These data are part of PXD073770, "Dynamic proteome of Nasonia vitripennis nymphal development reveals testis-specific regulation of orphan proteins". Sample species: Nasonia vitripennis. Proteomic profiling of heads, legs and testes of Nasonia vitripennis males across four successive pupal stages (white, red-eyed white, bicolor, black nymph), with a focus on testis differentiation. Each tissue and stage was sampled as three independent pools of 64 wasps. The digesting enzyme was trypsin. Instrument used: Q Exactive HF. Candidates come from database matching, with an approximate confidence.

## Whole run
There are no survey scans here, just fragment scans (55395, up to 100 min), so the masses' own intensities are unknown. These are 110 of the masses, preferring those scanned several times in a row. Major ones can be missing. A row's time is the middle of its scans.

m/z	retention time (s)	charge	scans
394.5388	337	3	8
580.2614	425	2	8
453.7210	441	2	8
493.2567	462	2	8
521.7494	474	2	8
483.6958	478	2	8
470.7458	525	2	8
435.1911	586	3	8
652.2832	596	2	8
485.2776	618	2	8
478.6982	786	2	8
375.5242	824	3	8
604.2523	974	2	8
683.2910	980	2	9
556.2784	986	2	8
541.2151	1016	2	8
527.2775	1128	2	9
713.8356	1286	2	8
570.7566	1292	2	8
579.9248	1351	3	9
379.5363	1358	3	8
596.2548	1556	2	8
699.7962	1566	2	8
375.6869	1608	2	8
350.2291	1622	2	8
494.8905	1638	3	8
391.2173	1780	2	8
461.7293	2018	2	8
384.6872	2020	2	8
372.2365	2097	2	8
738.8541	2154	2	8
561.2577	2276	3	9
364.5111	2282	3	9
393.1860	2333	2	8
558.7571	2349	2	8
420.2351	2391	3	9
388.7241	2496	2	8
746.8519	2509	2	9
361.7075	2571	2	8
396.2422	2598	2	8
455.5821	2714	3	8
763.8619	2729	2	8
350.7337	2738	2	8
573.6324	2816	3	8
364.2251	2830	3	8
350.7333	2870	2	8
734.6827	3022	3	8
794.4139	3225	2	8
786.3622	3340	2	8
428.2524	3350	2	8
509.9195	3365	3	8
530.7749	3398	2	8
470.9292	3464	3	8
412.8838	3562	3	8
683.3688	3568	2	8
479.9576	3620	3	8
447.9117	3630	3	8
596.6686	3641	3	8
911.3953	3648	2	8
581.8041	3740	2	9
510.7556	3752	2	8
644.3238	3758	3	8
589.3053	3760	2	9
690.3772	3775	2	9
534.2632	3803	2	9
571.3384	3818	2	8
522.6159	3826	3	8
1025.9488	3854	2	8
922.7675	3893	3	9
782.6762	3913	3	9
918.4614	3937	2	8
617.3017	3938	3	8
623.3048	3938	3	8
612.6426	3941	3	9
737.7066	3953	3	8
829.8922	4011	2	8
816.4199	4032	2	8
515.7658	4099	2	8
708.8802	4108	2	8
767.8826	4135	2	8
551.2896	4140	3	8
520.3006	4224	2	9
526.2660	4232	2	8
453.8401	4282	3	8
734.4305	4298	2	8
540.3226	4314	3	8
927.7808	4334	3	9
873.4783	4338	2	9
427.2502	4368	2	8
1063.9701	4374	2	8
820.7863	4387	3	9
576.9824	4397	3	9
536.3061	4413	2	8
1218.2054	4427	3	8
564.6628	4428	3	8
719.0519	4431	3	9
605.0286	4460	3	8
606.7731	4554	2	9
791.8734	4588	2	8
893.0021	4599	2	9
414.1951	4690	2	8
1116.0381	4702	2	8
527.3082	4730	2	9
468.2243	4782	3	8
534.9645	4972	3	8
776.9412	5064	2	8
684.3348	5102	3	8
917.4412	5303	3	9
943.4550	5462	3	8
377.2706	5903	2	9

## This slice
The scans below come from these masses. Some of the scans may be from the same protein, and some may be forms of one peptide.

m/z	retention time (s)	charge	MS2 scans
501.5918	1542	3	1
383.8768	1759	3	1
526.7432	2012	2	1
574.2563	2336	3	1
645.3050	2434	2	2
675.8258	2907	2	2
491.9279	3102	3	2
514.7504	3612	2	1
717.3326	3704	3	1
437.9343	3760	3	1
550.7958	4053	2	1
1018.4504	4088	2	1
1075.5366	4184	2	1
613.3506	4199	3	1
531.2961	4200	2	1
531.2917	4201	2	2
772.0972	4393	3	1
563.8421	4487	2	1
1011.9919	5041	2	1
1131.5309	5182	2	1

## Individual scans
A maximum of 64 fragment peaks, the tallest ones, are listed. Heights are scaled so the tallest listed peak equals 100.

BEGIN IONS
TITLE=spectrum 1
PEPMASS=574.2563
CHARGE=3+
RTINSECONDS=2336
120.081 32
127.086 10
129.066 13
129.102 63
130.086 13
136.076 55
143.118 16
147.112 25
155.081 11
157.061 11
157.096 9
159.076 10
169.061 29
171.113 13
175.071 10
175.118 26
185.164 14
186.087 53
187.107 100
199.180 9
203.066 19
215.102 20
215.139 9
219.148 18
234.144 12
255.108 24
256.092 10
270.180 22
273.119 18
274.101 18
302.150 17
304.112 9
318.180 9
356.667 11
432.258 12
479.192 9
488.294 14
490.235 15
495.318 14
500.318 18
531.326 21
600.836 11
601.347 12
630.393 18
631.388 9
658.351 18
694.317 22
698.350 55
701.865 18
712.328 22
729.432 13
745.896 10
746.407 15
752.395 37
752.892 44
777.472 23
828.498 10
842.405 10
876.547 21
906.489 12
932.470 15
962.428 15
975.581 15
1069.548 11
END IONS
Candidate peptides: no peptide assigned

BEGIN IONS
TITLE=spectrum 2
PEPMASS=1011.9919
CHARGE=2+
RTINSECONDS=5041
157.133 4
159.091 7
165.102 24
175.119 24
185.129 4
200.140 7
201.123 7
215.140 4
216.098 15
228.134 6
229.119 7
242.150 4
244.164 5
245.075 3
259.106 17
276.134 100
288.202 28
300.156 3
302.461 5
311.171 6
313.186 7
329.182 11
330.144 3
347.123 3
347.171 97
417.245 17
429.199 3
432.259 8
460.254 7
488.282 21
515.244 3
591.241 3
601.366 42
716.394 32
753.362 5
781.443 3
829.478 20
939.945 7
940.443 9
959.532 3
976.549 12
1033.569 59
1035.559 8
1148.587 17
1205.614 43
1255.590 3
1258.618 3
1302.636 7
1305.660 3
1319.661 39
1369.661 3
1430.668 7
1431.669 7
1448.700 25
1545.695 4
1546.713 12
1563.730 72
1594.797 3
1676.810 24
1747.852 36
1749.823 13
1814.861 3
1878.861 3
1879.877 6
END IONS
Candidate peptides:
1. FQAIDENGDGFIDLAELR	almost certain, 99%
Labelled peaks:
* 175.119 = y1
* 288.202 = y2
* 417.245 = y3
* 488.282 = y4
* 601.366 = y5
* 716.394 = y6
* 829.478 = y7
* 976.549 = y8
* 1033.569 = y9
* 1148.587 = y10
* 1205.614 = y11
* 1319.661 = y12
* 1448.700 = y13
* 1563.730 = y14
* 1676.810 = y15
* 1747.852 = y16
* 276.134 = b2
* 347.171 = b3
* 460.254 = b4
* 1302.636 = y12-17
* 1431.669 = y13-17
* 1546.713 = y14-17
* 259.106 = b2-17
* 330.144 = b3-17
* 432.259 = a4
* 157.133 = internal AI-28
* 185.129 = internal AI
* 201.123 = internal ID-28
* 229.119 = internal ID
* 245.075 = internal DE
* 300.156 = internal AID
* 313.186 = internal QAI
* 429.199 = internal AIDE

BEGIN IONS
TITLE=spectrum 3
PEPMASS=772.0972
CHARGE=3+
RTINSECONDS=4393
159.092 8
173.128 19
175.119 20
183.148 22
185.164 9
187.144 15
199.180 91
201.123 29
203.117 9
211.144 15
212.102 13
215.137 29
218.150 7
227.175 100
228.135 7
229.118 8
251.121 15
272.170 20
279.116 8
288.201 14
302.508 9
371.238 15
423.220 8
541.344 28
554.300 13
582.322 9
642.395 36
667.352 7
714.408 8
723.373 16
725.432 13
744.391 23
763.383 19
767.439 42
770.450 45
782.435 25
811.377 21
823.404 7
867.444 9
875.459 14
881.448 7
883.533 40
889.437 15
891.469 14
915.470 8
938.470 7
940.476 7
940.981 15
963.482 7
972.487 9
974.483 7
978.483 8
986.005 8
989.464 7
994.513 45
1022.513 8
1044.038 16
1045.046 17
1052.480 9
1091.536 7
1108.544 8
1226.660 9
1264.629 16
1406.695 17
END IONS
Candidate peptides:
1. IIVPINEKGPINTITDDVYAK isolated at M+1	more likely than not, 70%
Labelled peaks:
* 218.150 = y2
* 811.377 = y7
* 1406.695 = y13
* 889.437 = y16^2
* 994.513 = y18^2
* 1044.038 = y19^2
* 227.175 = b2
* 201.123 = y2-17
* 823.404 = y15-18^2
* 986.005 = y18-17^2
* 199.180 = a2
* 582.322 = internal PINEK

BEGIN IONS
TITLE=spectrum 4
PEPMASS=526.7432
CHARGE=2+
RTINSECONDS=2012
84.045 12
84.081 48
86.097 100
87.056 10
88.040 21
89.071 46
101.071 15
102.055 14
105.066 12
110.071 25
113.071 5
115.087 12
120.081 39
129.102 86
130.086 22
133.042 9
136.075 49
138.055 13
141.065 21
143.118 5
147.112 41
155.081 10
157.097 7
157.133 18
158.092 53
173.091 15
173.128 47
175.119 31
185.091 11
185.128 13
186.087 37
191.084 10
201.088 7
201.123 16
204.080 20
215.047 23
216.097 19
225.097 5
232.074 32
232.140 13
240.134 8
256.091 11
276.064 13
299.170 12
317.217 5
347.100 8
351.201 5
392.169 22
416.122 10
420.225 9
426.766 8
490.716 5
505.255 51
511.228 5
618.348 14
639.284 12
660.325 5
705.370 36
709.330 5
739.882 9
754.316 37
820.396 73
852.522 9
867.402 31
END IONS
Candidate peptides:
1. NALDQC[+57.0215]GFK	highly likely, 95%
Labelled peaks:
* 147.112 = y1
* 351.201 = y3
* 511.228 = y4
* 639.284 = y5
* 754.316 = y6
* 867.402 = y7
* 186.087 = b2
* 299.170 = b3
* 129.102 = y1-18
* 130.086 = y1-17
* 87.056 = a1
* 158.092 = a2
* 84.045 = imm. Q-17
* 84.081 = imm. K-17
* 86.097 = imm. L/I
* 88.040 = imm. D
* 101.071 = imm. Q
* 120.081 = imm. F
* 133.042 = imm. C(cam)
Probably co-isolated: AC[+57.0215]DSILC[+57.0215]GR/2 at m/z 526.24, with y1 175.119, b2 232.074, y2 232.140, b3 347.100, y3 392.169, y4 505.255, y6 705.370, y7 820.396

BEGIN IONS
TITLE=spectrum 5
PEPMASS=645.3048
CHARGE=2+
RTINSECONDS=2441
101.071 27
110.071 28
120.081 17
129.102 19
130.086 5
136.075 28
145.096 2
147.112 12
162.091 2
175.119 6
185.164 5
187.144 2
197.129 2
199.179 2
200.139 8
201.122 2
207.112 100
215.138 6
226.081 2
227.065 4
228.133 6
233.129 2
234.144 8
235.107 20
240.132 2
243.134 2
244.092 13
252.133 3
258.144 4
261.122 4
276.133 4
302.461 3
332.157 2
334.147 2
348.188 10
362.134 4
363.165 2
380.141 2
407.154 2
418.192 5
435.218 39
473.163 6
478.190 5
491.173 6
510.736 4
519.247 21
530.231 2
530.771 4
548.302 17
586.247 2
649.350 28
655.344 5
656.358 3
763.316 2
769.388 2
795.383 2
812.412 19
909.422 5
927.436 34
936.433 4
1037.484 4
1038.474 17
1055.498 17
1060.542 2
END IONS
Candidate peptides:
1. SFQDYTISNSK	almost certain, 99%
Labelled peaks:
* 147.112 = y1
* 234.144 = y2
* 348.188 = y3
* 435.218 = y4
* 548.302 = y5
* 649.350 = y6
* 812.412 = y7
* 927.436 = y8
* 1055.498 = y9
* 235.107 = b2
* 363.165 = b3
* 478.190 = b4
* 129.102 = y1-18
* 130.086 = y1-17
* 418.192 = y4-17
* 795.383 = y7-17
* 909.422 = y8-18
* 1037.484 = y9-18
* 1038.474 = y9-17
* 519.247 = y9-18^2
* 207.112 = a2
* 187.144 = internal TI-28
* 197.129 = internal TI-18
* 201.122 = internal IS
* 215.138 = internal TI
* 244.092 = internal QD
* 276.133 = internal FQ
* 362.134 = internal DYT-18
* 380.141 = internal DYT
* 407.154 = internal QDY
* 101.071 = imm. Q
* 120.081 = imm. F
* 136.075 = imm. Y

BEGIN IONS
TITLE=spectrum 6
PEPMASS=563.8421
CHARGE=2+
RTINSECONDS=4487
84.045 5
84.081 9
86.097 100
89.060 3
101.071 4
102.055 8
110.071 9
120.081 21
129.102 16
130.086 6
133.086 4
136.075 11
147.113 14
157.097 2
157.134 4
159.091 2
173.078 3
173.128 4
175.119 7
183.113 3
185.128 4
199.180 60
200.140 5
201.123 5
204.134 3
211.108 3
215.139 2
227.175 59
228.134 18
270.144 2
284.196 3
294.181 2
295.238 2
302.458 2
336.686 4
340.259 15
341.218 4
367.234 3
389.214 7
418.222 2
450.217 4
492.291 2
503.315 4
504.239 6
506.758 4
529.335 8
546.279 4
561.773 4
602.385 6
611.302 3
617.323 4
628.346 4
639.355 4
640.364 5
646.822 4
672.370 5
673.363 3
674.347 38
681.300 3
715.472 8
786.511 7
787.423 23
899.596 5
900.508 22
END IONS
Candidate peptides:
1. LLLLGLDNAGK	more likely than not, 75%
2. ILILGLDNAGK	less likely, 15%
Leucine and isoleucine cannot be told apart here.
Labelled peaks, taking the likeliest candidate:
* 147.113 = y1
* 204.134 = y2
* 389.214 = y4
* 504.239 = y5
* 617.323 = y6
* 674.347 = y7
* 787.423 = y8
* 900.508 = y9
* 227.175 = b2
* 340.259 = b3
* 129.102 = y1-18
* 130.086 = y1-17
* 199.180 = a2
* 284.196 = internal LLG
* 84.081 = imm. K-17
* 86.097 = imm. L/I
Probably co-isolated: LNLALVTGVVK/2 at m/z 563.86, with b2 228.134, b3 341.218, y5 503.315, y6 602.385, y7 715.472, y8 786.511, y9 899.596

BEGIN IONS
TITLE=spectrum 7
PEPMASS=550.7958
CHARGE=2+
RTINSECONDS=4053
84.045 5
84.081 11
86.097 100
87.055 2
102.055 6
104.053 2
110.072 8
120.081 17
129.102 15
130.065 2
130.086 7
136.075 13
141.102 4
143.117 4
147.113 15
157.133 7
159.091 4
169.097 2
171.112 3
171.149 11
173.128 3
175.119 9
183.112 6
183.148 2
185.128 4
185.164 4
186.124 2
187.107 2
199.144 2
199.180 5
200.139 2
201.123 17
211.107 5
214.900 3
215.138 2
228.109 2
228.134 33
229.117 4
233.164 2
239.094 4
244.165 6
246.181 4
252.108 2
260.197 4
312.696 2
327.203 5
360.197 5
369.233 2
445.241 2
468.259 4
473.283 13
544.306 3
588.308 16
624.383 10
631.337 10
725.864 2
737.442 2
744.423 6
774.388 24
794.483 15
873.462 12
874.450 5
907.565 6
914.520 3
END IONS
Candidate peptides:
1. LNVWDIGGAR	almost certain, 99%
Labelled peaks:
* 175.119 = y1
* 360.197 = y4
* 473.283 = y5
* 588.308 = y6
* 774.388 = y7
* 873.462 = y8
* 228.134 = b2
* 327.203 = b3
* 211.107 = b2-17
* 200.139 = a2
* 143.117 = internal IG-28
* 171.112 = internal IG
* 201.123 = internal DI-28
* 229.117 = internal DI
* 86.097 = imm. L/I
* 87.055 = imm. N
* 159.091 = imm. W

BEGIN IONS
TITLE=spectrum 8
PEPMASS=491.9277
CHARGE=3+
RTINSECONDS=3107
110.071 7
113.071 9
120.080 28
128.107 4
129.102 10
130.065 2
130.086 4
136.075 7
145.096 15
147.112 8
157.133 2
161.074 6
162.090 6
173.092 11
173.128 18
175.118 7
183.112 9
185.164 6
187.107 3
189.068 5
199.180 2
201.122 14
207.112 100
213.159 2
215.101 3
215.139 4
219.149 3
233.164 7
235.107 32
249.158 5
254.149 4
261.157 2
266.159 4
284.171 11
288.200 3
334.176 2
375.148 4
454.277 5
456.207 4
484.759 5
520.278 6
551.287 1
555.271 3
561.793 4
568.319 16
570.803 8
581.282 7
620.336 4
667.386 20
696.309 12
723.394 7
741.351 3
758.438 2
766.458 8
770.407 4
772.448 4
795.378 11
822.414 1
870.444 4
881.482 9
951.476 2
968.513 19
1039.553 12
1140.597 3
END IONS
Candidate peptides:
1. SFVTASDVVNGIHK	almost certain, 99%
Labelled peaks:
* 147.112 = y1
* 284.171 = y2
* 454.277 = y4
* 568.319 = y5
* 667.386 = y6
* 766.458 = y7
* 881.482 = y8
* 968.513 = y9
* 484.759 = y9^2
* 1039.553 = y10
* 520.278 = y10^2
* 1140.597 = y11
* 570.803 = y11^2
* 620.336 = y12^2
* 235.107 = b2
* 334.176 = b3
* 129.102 = y1-18
* 130.086 = y1-17
* 266.159 = y2-18
* 551.287 = y5-17
* 561.793 = y11-18^2
* 207.112 = a2
* 145.096 = internal TA-28
* 173.092 = internal TA
* 173.128 = internal VT-28
* 183.112 = internal VT-18
* 187.107 = internal DV-28
* 201.122 = internal VT
* 215.101 = internal DV
* 375.148 = internal TASD
* 110.071 = imm. H
* 120.080 = imm. F

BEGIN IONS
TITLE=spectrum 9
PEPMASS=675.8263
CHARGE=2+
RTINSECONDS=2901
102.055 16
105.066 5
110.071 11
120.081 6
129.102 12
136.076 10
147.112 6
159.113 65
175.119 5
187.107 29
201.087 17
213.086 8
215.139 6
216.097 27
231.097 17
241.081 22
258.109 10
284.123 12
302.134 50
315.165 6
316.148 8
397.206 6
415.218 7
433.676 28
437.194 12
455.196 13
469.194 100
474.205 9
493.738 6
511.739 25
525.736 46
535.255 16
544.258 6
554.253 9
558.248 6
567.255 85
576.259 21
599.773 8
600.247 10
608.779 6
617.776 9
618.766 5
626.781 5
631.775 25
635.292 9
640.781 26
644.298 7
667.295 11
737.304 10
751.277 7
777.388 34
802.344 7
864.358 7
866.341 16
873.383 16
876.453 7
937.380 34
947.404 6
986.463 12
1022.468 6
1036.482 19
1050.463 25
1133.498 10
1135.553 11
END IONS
Candidate peptides:
1. SQVC[+57.0215]VPNDLYR	highly likely, 90%
Labelled peaks:
* 175.119 = y1
* 777.388 = y6
* 876.453 = y7
* 1036.482 = y8
* 1135.553 = y9
* 216.097 = b2
* 315.165 = b3
* 136.076 = imm. Y

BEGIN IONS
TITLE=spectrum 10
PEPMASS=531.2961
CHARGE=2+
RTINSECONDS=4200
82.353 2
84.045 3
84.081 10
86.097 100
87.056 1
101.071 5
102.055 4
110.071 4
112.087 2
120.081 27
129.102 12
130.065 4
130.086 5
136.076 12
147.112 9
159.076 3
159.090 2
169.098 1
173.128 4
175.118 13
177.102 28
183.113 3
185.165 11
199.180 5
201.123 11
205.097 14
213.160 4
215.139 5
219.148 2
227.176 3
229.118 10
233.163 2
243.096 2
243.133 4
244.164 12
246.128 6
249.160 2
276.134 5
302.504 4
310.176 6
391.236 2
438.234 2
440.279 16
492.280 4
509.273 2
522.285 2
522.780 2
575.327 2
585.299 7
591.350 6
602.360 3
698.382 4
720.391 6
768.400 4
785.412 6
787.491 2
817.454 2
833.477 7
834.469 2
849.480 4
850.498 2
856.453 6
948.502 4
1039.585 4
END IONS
Candidate peptides:
1. IDIEVTFPK	almost certain, 99%
Labelled peaks:
* 147.112 = y1
* 244.164 = y2
* 391.236 = y3
* 492.280 = y4
* 591.350 = y5
* 720.391 = y6
* 833.477 = y7
* 948.502 = y8
* 229.118 = b2
* 129.102 = y1-18
* 130.086 = y1-17
* 201.123 = a2
* 522.780 = precursor-17^2
* 215.139 = internal IE-28
* 243.133 = internal IE
* 84.045 = imm. E-18
* 84.081 = imm. K-17
* 86.097 = imm. L/I
* 102.055 = imm. E
* 120.081 = imm. F

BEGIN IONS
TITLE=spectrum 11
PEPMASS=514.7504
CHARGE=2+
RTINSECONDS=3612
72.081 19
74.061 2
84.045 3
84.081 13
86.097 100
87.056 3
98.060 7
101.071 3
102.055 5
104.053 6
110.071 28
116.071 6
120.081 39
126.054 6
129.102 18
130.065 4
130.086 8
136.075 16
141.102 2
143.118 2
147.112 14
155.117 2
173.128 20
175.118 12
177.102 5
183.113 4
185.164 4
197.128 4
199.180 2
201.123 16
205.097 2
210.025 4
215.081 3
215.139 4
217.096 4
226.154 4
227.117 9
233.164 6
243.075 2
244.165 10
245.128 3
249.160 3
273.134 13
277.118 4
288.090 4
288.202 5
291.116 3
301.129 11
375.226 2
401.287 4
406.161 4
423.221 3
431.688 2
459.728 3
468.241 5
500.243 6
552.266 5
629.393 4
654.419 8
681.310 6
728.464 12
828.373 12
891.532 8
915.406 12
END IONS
Candidate peptides:
1. LSFEEFEK	almost certain, 99%
Labelled peaks:
* 147.112 = y1
* 423.221 = y3
* 552.266 = y4
* 681.310 = y5
* 828.373 = y6
* 915.406 = y7
* 201.123 = b2
* 129.102 = y1-18
* 130.086 = y1-17
* 183.113 = b2-18
* 173.128 = a2
* 277.118 = internal FE
* 406.161 = internal FEE
* 84.045 = imm. E-18
* 84.081 = imm. K-17
* 86.097 = imm. L/I
* 102.055 = imm. E
* 120.081 = imm. F

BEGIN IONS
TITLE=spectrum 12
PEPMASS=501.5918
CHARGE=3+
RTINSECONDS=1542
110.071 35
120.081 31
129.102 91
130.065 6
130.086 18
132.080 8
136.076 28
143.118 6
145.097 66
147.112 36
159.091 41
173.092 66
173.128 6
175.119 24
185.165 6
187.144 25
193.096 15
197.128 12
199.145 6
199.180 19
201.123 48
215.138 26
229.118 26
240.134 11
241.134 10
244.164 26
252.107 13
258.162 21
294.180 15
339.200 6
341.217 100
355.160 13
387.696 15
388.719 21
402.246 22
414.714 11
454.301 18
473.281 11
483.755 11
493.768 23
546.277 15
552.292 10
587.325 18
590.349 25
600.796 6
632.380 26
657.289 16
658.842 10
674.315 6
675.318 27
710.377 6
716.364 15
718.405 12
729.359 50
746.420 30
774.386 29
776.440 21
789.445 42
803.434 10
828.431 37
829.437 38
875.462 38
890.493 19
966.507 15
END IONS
Candidate peptides:
1. WVNHHLENAGIGR	almost certain, 99%
Labelled peaks:
* 175.119 = y1
* 402.246 = y4
* 473.281 = y5
* 587.325 = y6
* 716.364 = y7
* 829.437 = y8
* 966.507 = y9
* 483.755 = y9^2
* 552.292 = y10^2
* 658.842 = y12^2
* 674.315 = b5
* 600.796 = y11-17^2
* 657.289 = b5-17
* 258.162 = a2
* 110.071 = imm. H
* 159.091 = imm. W

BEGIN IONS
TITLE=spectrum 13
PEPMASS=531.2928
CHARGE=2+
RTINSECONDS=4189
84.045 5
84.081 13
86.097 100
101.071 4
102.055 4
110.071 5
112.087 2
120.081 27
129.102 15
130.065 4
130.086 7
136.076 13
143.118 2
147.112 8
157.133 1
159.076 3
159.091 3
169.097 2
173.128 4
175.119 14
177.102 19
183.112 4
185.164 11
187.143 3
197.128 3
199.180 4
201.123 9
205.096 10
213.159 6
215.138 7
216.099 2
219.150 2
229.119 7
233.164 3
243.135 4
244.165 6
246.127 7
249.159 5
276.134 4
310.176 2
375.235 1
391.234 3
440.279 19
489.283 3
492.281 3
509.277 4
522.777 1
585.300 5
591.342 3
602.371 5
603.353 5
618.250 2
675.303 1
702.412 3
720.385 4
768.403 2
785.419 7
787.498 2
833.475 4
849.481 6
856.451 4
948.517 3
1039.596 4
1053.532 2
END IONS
Same precursor as scan 10 and at about the same time. Recurring here: scan 10's y1, y2, y3, y4, y5, y6, y7 and y8.
Candidate peptides:
1. IDIEVTFPK	highly likely, 90%
Labelled peaks:
* 147.112 = y1
* 244.165 = y2
* 391.234 = y3
* 492.281 = y4
* 591.342 = y5
* 720.385 = y6
* 833.475 = y7
* 948.517 = y8
* 229.119 = b2
* 129.102 = y1-18
* 130.086 = y1-17
* 201.123 = a2
* 522.777 = precursor-17^2
* 215.138 = internal IE-28
* 243.135 = internal IE
* 84.045 = imm. E-18
* 84.081 = imm. K-17
* 86.097 = imm. L/I
* 102.055 = imm. E
* 120.081 = imm. F

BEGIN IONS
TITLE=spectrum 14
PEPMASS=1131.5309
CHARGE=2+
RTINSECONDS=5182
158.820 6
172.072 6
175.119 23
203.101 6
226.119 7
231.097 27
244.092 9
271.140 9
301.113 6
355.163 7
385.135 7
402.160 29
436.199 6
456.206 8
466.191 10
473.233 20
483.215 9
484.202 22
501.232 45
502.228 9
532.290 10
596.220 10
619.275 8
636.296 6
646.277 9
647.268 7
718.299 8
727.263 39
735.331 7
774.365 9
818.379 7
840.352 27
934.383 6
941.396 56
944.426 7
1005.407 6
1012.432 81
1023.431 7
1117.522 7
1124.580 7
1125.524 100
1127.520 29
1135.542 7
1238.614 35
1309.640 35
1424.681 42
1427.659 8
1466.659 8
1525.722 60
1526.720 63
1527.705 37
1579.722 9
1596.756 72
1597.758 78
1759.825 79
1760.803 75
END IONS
Candidate peptides: unidentified

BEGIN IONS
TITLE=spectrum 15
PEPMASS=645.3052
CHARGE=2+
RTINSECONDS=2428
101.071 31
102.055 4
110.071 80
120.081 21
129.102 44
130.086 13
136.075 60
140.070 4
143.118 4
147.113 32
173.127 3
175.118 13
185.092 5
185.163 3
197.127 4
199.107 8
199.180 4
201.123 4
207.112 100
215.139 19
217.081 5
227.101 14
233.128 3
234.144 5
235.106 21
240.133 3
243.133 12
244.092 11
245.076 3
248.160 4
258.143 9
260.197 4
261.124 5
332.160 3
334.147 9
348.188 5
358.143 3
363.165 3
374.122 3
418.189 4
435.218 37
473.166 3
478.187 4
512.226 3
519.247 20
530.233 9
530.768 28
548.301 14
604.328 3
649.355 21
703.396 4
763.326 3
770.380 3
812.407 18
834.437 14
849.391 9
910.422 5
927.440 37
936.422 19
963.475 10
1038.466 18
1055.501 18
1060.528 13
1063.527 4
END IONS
Same precursor as scan 5 and at about the same time. The peaks in common include scan 5's y2, y3, y4, y5, y6, y7, y8 and y9.
Candidate peptides:
1. SFQDYTISNSK	almost certain, 99%
Labelled peaks:
* 147.113 = y1
* 234.144 = y2
* 348.188 = y3
* 435.218 = y4
* 548.301 = y5
* 649.355 = y6
* 812.407 = y7
* 927.440 = y8
* 1055.501 = y9
* 235.106 = b2
* 363.165 = b3
* 478.187 = b4
* 129.102 = y1-18
* 130.086 = y1-17
* 418.189 = y4-17
* 910.422 = y8-17
* 519.247 = y9-18^2
* 207.112 = a2
* 173.127 = internal IS-28
* 197.127 = internal TI-18
* 201.123 = internal IS
* 215.139 = internal TI
* 244.092 = internal QD
* 101.071 = imm. Q
* 120.081 = imm. F
* 136.075 = imm. Y

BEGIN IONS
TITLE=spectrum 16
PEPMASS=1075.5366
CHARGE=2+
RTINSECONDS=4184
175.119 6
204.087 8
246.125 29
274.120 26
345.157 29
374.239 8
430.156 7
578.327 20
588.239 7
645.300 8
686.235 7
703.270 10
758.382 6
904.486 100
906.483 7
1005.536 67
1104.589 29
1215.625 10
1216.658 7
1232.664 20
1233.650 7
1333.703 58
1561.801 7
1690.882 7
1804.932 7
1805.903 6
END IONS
Candidate peptides:
1. C[+57.0215]LANEDITQVTPTQGFNIK isolated at M+1	almost certain, 99%
Labelled peaks:
* 374.239 = y3
* 578.327 = y5
* 904.486 = y8
* 1005.536 = y9
* 1104.589 = y10
* 1232.664 = y11
* 1333.703 = y12
* 1561.801 = y14
* 1690.882 = y15
* 1804.932 = y16
* 274.120 = b2
* 345.157 = b3
* 588.239 = b5
* 703.270 = b6
* 1215.625 = y11-17
* 686.235 = b6-17
* 246.125 = a2
* 430.156 = internal ANED
* 645.300 = internal PTQGFN

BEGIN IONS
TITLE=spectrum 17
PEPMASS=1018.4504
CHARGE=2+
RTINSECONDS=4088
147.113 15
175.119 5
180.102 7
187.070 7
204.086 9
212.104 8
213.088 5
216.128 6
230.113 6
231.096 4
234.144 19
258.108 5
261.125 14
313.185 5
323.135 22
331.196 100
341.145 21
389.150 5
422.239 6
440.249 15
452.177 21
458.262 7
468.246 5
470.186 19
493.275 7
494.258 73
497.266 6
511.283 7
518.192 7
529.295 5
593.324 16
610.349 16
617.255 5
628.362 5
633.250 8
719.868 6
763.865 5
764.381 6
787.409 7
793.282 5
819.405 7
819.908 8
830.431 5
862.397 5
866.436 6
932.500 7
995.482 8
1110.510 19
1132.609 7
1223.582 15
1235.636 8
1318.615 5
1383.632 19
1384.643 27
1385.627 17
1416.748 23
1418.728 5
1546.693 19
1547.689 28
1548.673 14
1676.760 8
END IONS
Candidate peptides:
1. EGATEYC[+57.0215]LDEC[+57.0215]LVYPSK isolated at M+2	almost certain, 99%
Labelled peaks:
* 147.113 = y1
* 234.144 = y2
* 331.196 = y3
* 494.258 = y4
* 593.324 = y5
* 866.436 = y7
* 995.482 = y8
* 1110.510 = y9
* 1223.582 = y10
* 1383.632 = y11
* 1546.693 = y12
* 187.070 = b2
* 258.108 = b3
* 313.185 = y3-18
* 341.145 = b4-18
* 470.186 = b5-18
* 633.250 = b6-18
* 793.282 = b7-18
* 230.113 = a3
* 213.088 = internal TE-18
* 231.096 = internal TE
* 389.150 = internal C[+57.0215]LD
* 518.192 = internal C[+57.0215]LDE
* 1384.643 = y11 isotope
* 1547.689 = y12 isotope

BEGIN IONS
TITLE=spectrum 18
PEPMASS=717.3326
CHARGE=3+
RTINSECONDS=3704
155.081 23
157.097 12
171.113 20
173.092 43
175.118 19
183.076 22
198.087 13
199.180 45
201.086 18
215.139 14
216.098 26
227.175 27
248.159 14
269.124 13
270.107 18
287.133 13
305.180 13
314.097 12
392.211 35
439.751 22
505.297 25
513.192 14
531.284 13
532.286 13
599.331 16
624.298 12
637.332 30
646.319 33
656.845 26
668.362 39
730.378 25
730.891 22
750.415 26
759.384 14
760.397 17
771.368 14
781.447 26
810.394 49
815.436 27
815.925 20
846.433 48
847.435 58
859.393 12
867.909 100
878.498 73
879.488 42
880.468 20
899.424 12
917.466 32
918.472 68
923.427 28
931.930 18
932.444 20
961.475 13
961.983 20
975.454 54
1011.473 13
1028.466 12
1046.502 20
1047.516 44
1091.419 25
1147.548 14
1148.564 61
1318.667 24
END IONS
Candidate peptides:
1. EASQDC[+57.0215]FDRYPLYLSGTK	almost certain, 99%
Labelled peaks:
* 248.159 = y2
* 305.180 = y3
* 392.211 = y4
* 505.297 = y5
* 668.362 = y6
* 781.447 = y7
* 878.498 = y8
* 439.751 = y8^2
* 599.331 = y10^2
* 656.845 = y11^2
* 730.378 = y12^2
* 810.394 = y13^2
* 867.909 = y14^2
* 931.930 = y15^2
* 975.454 = y16^2
* 201.086 = b2
* 859.393 = y14-17^2
* 183.076 = b2-18
* 270.107 = b3-18
* 513.192 = b5-18
* 1091.419 = b9-18
* 173.092 = a2
* 198.087 = internal SQ-18
* 216.098 = internal SQ
* 269.124 = internal ASQ-18
* 287.133 = internal ASQ
Probably co-isolated: IGLTEASIDNIER/2 at m/z 715.88, with b2 171.113, y1 175.118, y4 531.284, y7 846.433, y8 917.466, y9 1046.502, y10 1147.548

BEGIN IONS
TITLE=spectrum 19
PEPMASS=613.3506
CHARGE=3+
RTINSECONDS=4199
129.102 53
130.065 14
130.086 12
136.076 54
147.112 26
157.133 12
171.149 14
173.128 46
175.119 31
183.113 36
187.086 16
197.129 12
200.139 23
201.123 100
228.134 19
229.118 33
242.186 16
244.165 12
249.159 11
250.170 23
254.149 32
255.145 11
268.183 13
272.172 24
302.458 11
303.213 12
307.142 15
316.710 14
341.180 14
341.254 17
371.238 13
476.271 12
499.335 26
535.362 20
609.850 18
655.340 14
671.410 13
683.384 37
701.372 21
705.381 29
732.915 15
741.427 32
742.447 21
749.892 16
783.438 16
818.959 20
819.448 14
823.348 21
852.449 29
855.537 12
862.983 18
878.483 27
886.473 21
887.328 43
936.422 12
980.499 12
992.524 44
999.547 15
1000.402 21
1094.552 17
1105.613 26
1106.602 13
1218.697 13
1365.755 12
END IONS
Candidate peptides:
1. LSATVFLINHEAAVVPR isolated at M+1	highly likely, 90%
Labelled peaks:
* 175.119 = y1
* 272.172 = y2
* 371.238 = y3
* 741.427 = y7
* 878.483 = y8
* 992.524 = y9
* 1105.613 = y10
* 1218.697 = y11
* 609.850 = y11^2
* 1365.755 = y12
* 683.384 = y12^2
* 732.915 = y13^2
* 818.959 = y15^2
* 201.123 = b2
* 783.438 = b15^2
* 255.145 = y2-17
* 183.113 = b2-18
* 254.149 = b3-18
* 173.128 = a2
* 244.165 = a3
Probably co-isolated: LKVPPPINQFTQTLDK/3 at m/z 613.68, with y1 147.112, b2 242.186, b3 341.254, y4 476.271, b5 535.362, y6 705.381, y7 852.449, y8 980.499, y9 1094.552

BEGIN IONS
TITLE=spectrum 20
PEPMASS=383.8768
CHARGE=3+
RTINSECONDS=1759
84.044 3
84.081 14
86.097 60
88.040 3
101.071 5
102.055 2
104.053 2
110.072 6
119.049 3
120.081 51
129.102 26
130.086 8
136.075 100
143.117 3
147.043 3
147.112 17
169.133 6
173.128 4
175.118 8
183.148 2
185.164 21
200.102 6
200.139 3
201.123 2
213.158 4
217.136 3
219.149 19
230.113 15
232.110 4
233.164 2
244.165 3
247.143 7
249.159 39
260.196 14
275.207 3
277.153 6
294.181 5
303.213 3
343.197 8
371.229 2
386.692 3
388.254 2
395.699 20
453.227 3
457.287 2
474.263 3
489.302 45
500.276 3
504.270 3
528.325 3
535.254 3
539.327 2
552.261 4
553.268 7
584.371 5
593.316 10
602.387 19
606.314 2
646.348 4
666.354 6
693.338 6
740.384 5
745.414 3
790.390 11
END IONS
Candidate peptides:
1. FVIPSDSEKK	almost certain, 99%
Labelled peaks:
* 147.112 = y1
* 275.207 = y2
* 693.338 = y6
* 790.390 = y7
* 395.699 = y7^2
* 247.143 = b2
* 129.102 = y1-18
* 130.086 = y1-17
* 386.692 = y7-18^2
* 219.149 = a2
* 84.044 = imm. E-18
* 84.081 = imm. K-17
* 86.097 = imm. L/I
* 88.040 = imm. D
* 102.055 = imm. E
* 120.081 = imm. F

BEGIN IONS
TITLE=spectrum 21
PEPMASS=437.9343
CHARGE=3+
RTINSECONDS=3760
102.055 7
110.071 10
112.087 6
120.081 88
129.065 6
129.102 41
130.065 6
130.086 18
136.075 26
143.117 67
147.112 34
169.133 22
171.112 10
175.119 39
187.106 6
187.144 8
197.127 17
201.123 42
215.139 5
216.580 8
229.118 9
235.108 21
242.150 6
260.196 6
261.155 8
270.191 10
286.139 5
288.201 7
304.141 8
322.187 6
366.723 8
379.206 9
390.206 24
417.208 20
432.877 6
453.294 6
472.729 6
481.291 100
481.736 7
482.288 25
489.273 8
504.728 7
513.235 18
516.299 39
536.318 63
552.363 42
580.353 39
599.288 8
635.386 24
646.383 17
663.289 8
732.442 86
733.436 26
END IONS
Candidate peptides:
1. RIPNVPVTLFR	almost certain, 99%
Labelled peaks:
* 175.119 = y1
* 322.187 = y2
* 536.318 = y4
* 635.386 = y5
* 732.442 = y6
* 366.723 = y6^2
* 270.191 = b2
* 481.291 = b4
* 580.353 = b5
* 453.294 = a4
* 552.363 = a5
* 169.133 = internal VP-28
* 187.144 = internal TL-28
* 197.127 = internal VP
* 201.123 = internal VT
* 215.139 = internal TL
* 112.087 = imm. R-17
* 120.081 = imm. F

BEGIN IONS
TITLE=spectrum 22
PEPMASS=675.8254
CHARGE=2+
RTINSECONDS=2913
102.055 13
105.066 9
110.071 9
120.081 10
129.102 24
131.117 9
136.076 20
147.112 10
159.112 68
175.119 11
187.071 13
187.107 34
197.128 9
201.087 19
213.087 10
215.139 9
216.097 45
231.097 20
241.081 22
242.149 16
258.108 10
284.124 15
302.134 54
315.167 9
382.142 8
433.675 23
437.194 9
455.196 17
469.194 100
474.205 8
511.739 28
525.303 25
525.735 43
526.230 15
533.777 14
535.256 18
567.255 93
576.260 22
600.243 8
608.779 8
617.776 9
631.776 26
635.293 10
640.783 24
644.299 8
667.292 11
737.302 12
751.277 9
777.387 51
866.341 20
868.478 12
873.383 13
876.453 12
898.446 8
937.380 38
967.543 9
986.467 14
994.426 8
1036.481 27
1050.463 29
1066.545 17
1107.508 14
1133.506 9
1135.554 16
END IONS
The same precursor as scan 9 and at about the same time. The peaks in common include that scan's b2, b3, y1, y6, y7, y8 and y9.
Candidate peptides:
1. SQVC[+57.0215]VPNDLYR	highly likely, 90%
Labelled peaks:
* 175.119 = y1
* 777.387 = y6
* 876.453 = y7
* 1036.481 = y8
* 1135.554 = y9
* 216.097 = b2
* 315.167 = b3
* 136.076 = imm. Y
Probably co-isolated: YAM[+15.9949]VELTPPSPK/2 at m/z 674.84, with y1 147.112, b3 382.142, y5 525.303, y8 868.478, y9 967.543

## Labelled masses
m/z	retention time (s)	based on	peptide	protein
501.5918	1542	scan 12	WVNHHLENAGIGR	Plastin-2 (A0A7M7H9A6)
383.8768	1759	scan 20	FVIPSDSEKK	Chitin-binding type-4 domain-containing protein (A0A7M7G4A4)
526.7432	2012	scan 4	NALDQC[+57.0215]GFK	Plastin-2 (A0A7M7H9A6)
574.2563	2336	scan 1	not assigned	-
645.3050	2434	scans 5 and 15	SFQDYTISNSK	Plastin-2 (A0A7M7H9A6)
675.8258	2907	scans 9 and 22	SQVC[+57.0215]VPNDLYR	Chitin-binding type-4 domain-containing protein (A0A7M7G4A4)
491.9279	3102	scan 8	SFVTASDVVNGIHK	Plastin-2 (A0A7M7H9A6)
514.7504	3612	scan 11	LSFEEFEK	Plastin-2 (A0A7M7H9A6)
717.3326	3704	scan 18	EASQDC[+57.0215]FDRYPLYLSGTK	Chitin-binding type-4 domain-containing protein (A0A7M7G4A4)
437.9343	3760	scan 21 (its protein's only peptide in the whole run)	RIPNVPVTLFR	Transthyretin/hydroxyisourate hydrolase domain-containing protein (A0A7M7HGP6) (rests on one peptide)
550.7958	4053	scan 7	LNVWDIGGAR	ADP-ribosylation factor-like protein 3 (A0A7M7GD11)
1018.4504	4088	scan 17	EGATEYC[+57.0215]LDEC[+57.0215]LVYPSK isolated at M+2	Chitin-binding type-4 domain-containing protein (A0A7M7G4A4)
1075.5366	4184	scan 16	C[+57.0215]LANEDITQVTPTQGFNIK isolated at M+1	ADP-ribosylation factor-like protein 3 (A0A7M7GD11)
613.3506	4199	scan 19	LSATVFLINHEAAVVPR isolated at M+1	-
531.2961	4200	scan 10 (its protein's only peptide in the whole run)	IDIEVTFPK	Uncharacterized protein (A0A7M7G980) (rests on one peptide)
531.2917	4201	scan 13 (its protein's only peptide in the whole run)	IDIEVTFPK	Uncharacterized protein (A0A7M7G980) (rests on one peptide)
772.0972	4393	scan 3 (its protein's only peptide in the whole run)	IIVPINEKGPINTITDDVYAK isolated at M+1 (uncertain)	Uncharacterized protein (A0A7M7G980), if the peptide is right (rests on one peptide)
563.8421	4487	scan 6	LLLLGLDNAGK (I or L uncertain)	ADP-ribosylation factor-like protein 3 (A0A7M7GD11)
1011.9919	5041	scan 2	FQAIDENGDGFIDLAELR	Plastin-2 (A0A7M7H9A6)
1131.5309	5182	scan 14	not assigned	-

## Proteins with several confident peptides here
- Scans 2, 4, 5, 8, 11, 12 and 15: 6 peptides of Plastin-2 (A0A7M7H9A6). These scans cover residues 15-41, 66-73, 270-282, 339-352 and 532-542 of its 640 residues.
- Scans 6, 7 and 16: 3 peptides of ADP-ribosylation factor-like protein 3 (A0A7M7GD11). These scans cover residues 20-30, 36-54 and 63-72 of its 180 residues.
- Scans 9, 17, 18, 20 and 22: 4 peptides of Chitin-binding type-4 domain-containing protein (100118714, A0A7M7G4A4). These scans cover residues 138-155, 159-168, 261-271 and 312-328 of its 337 residues.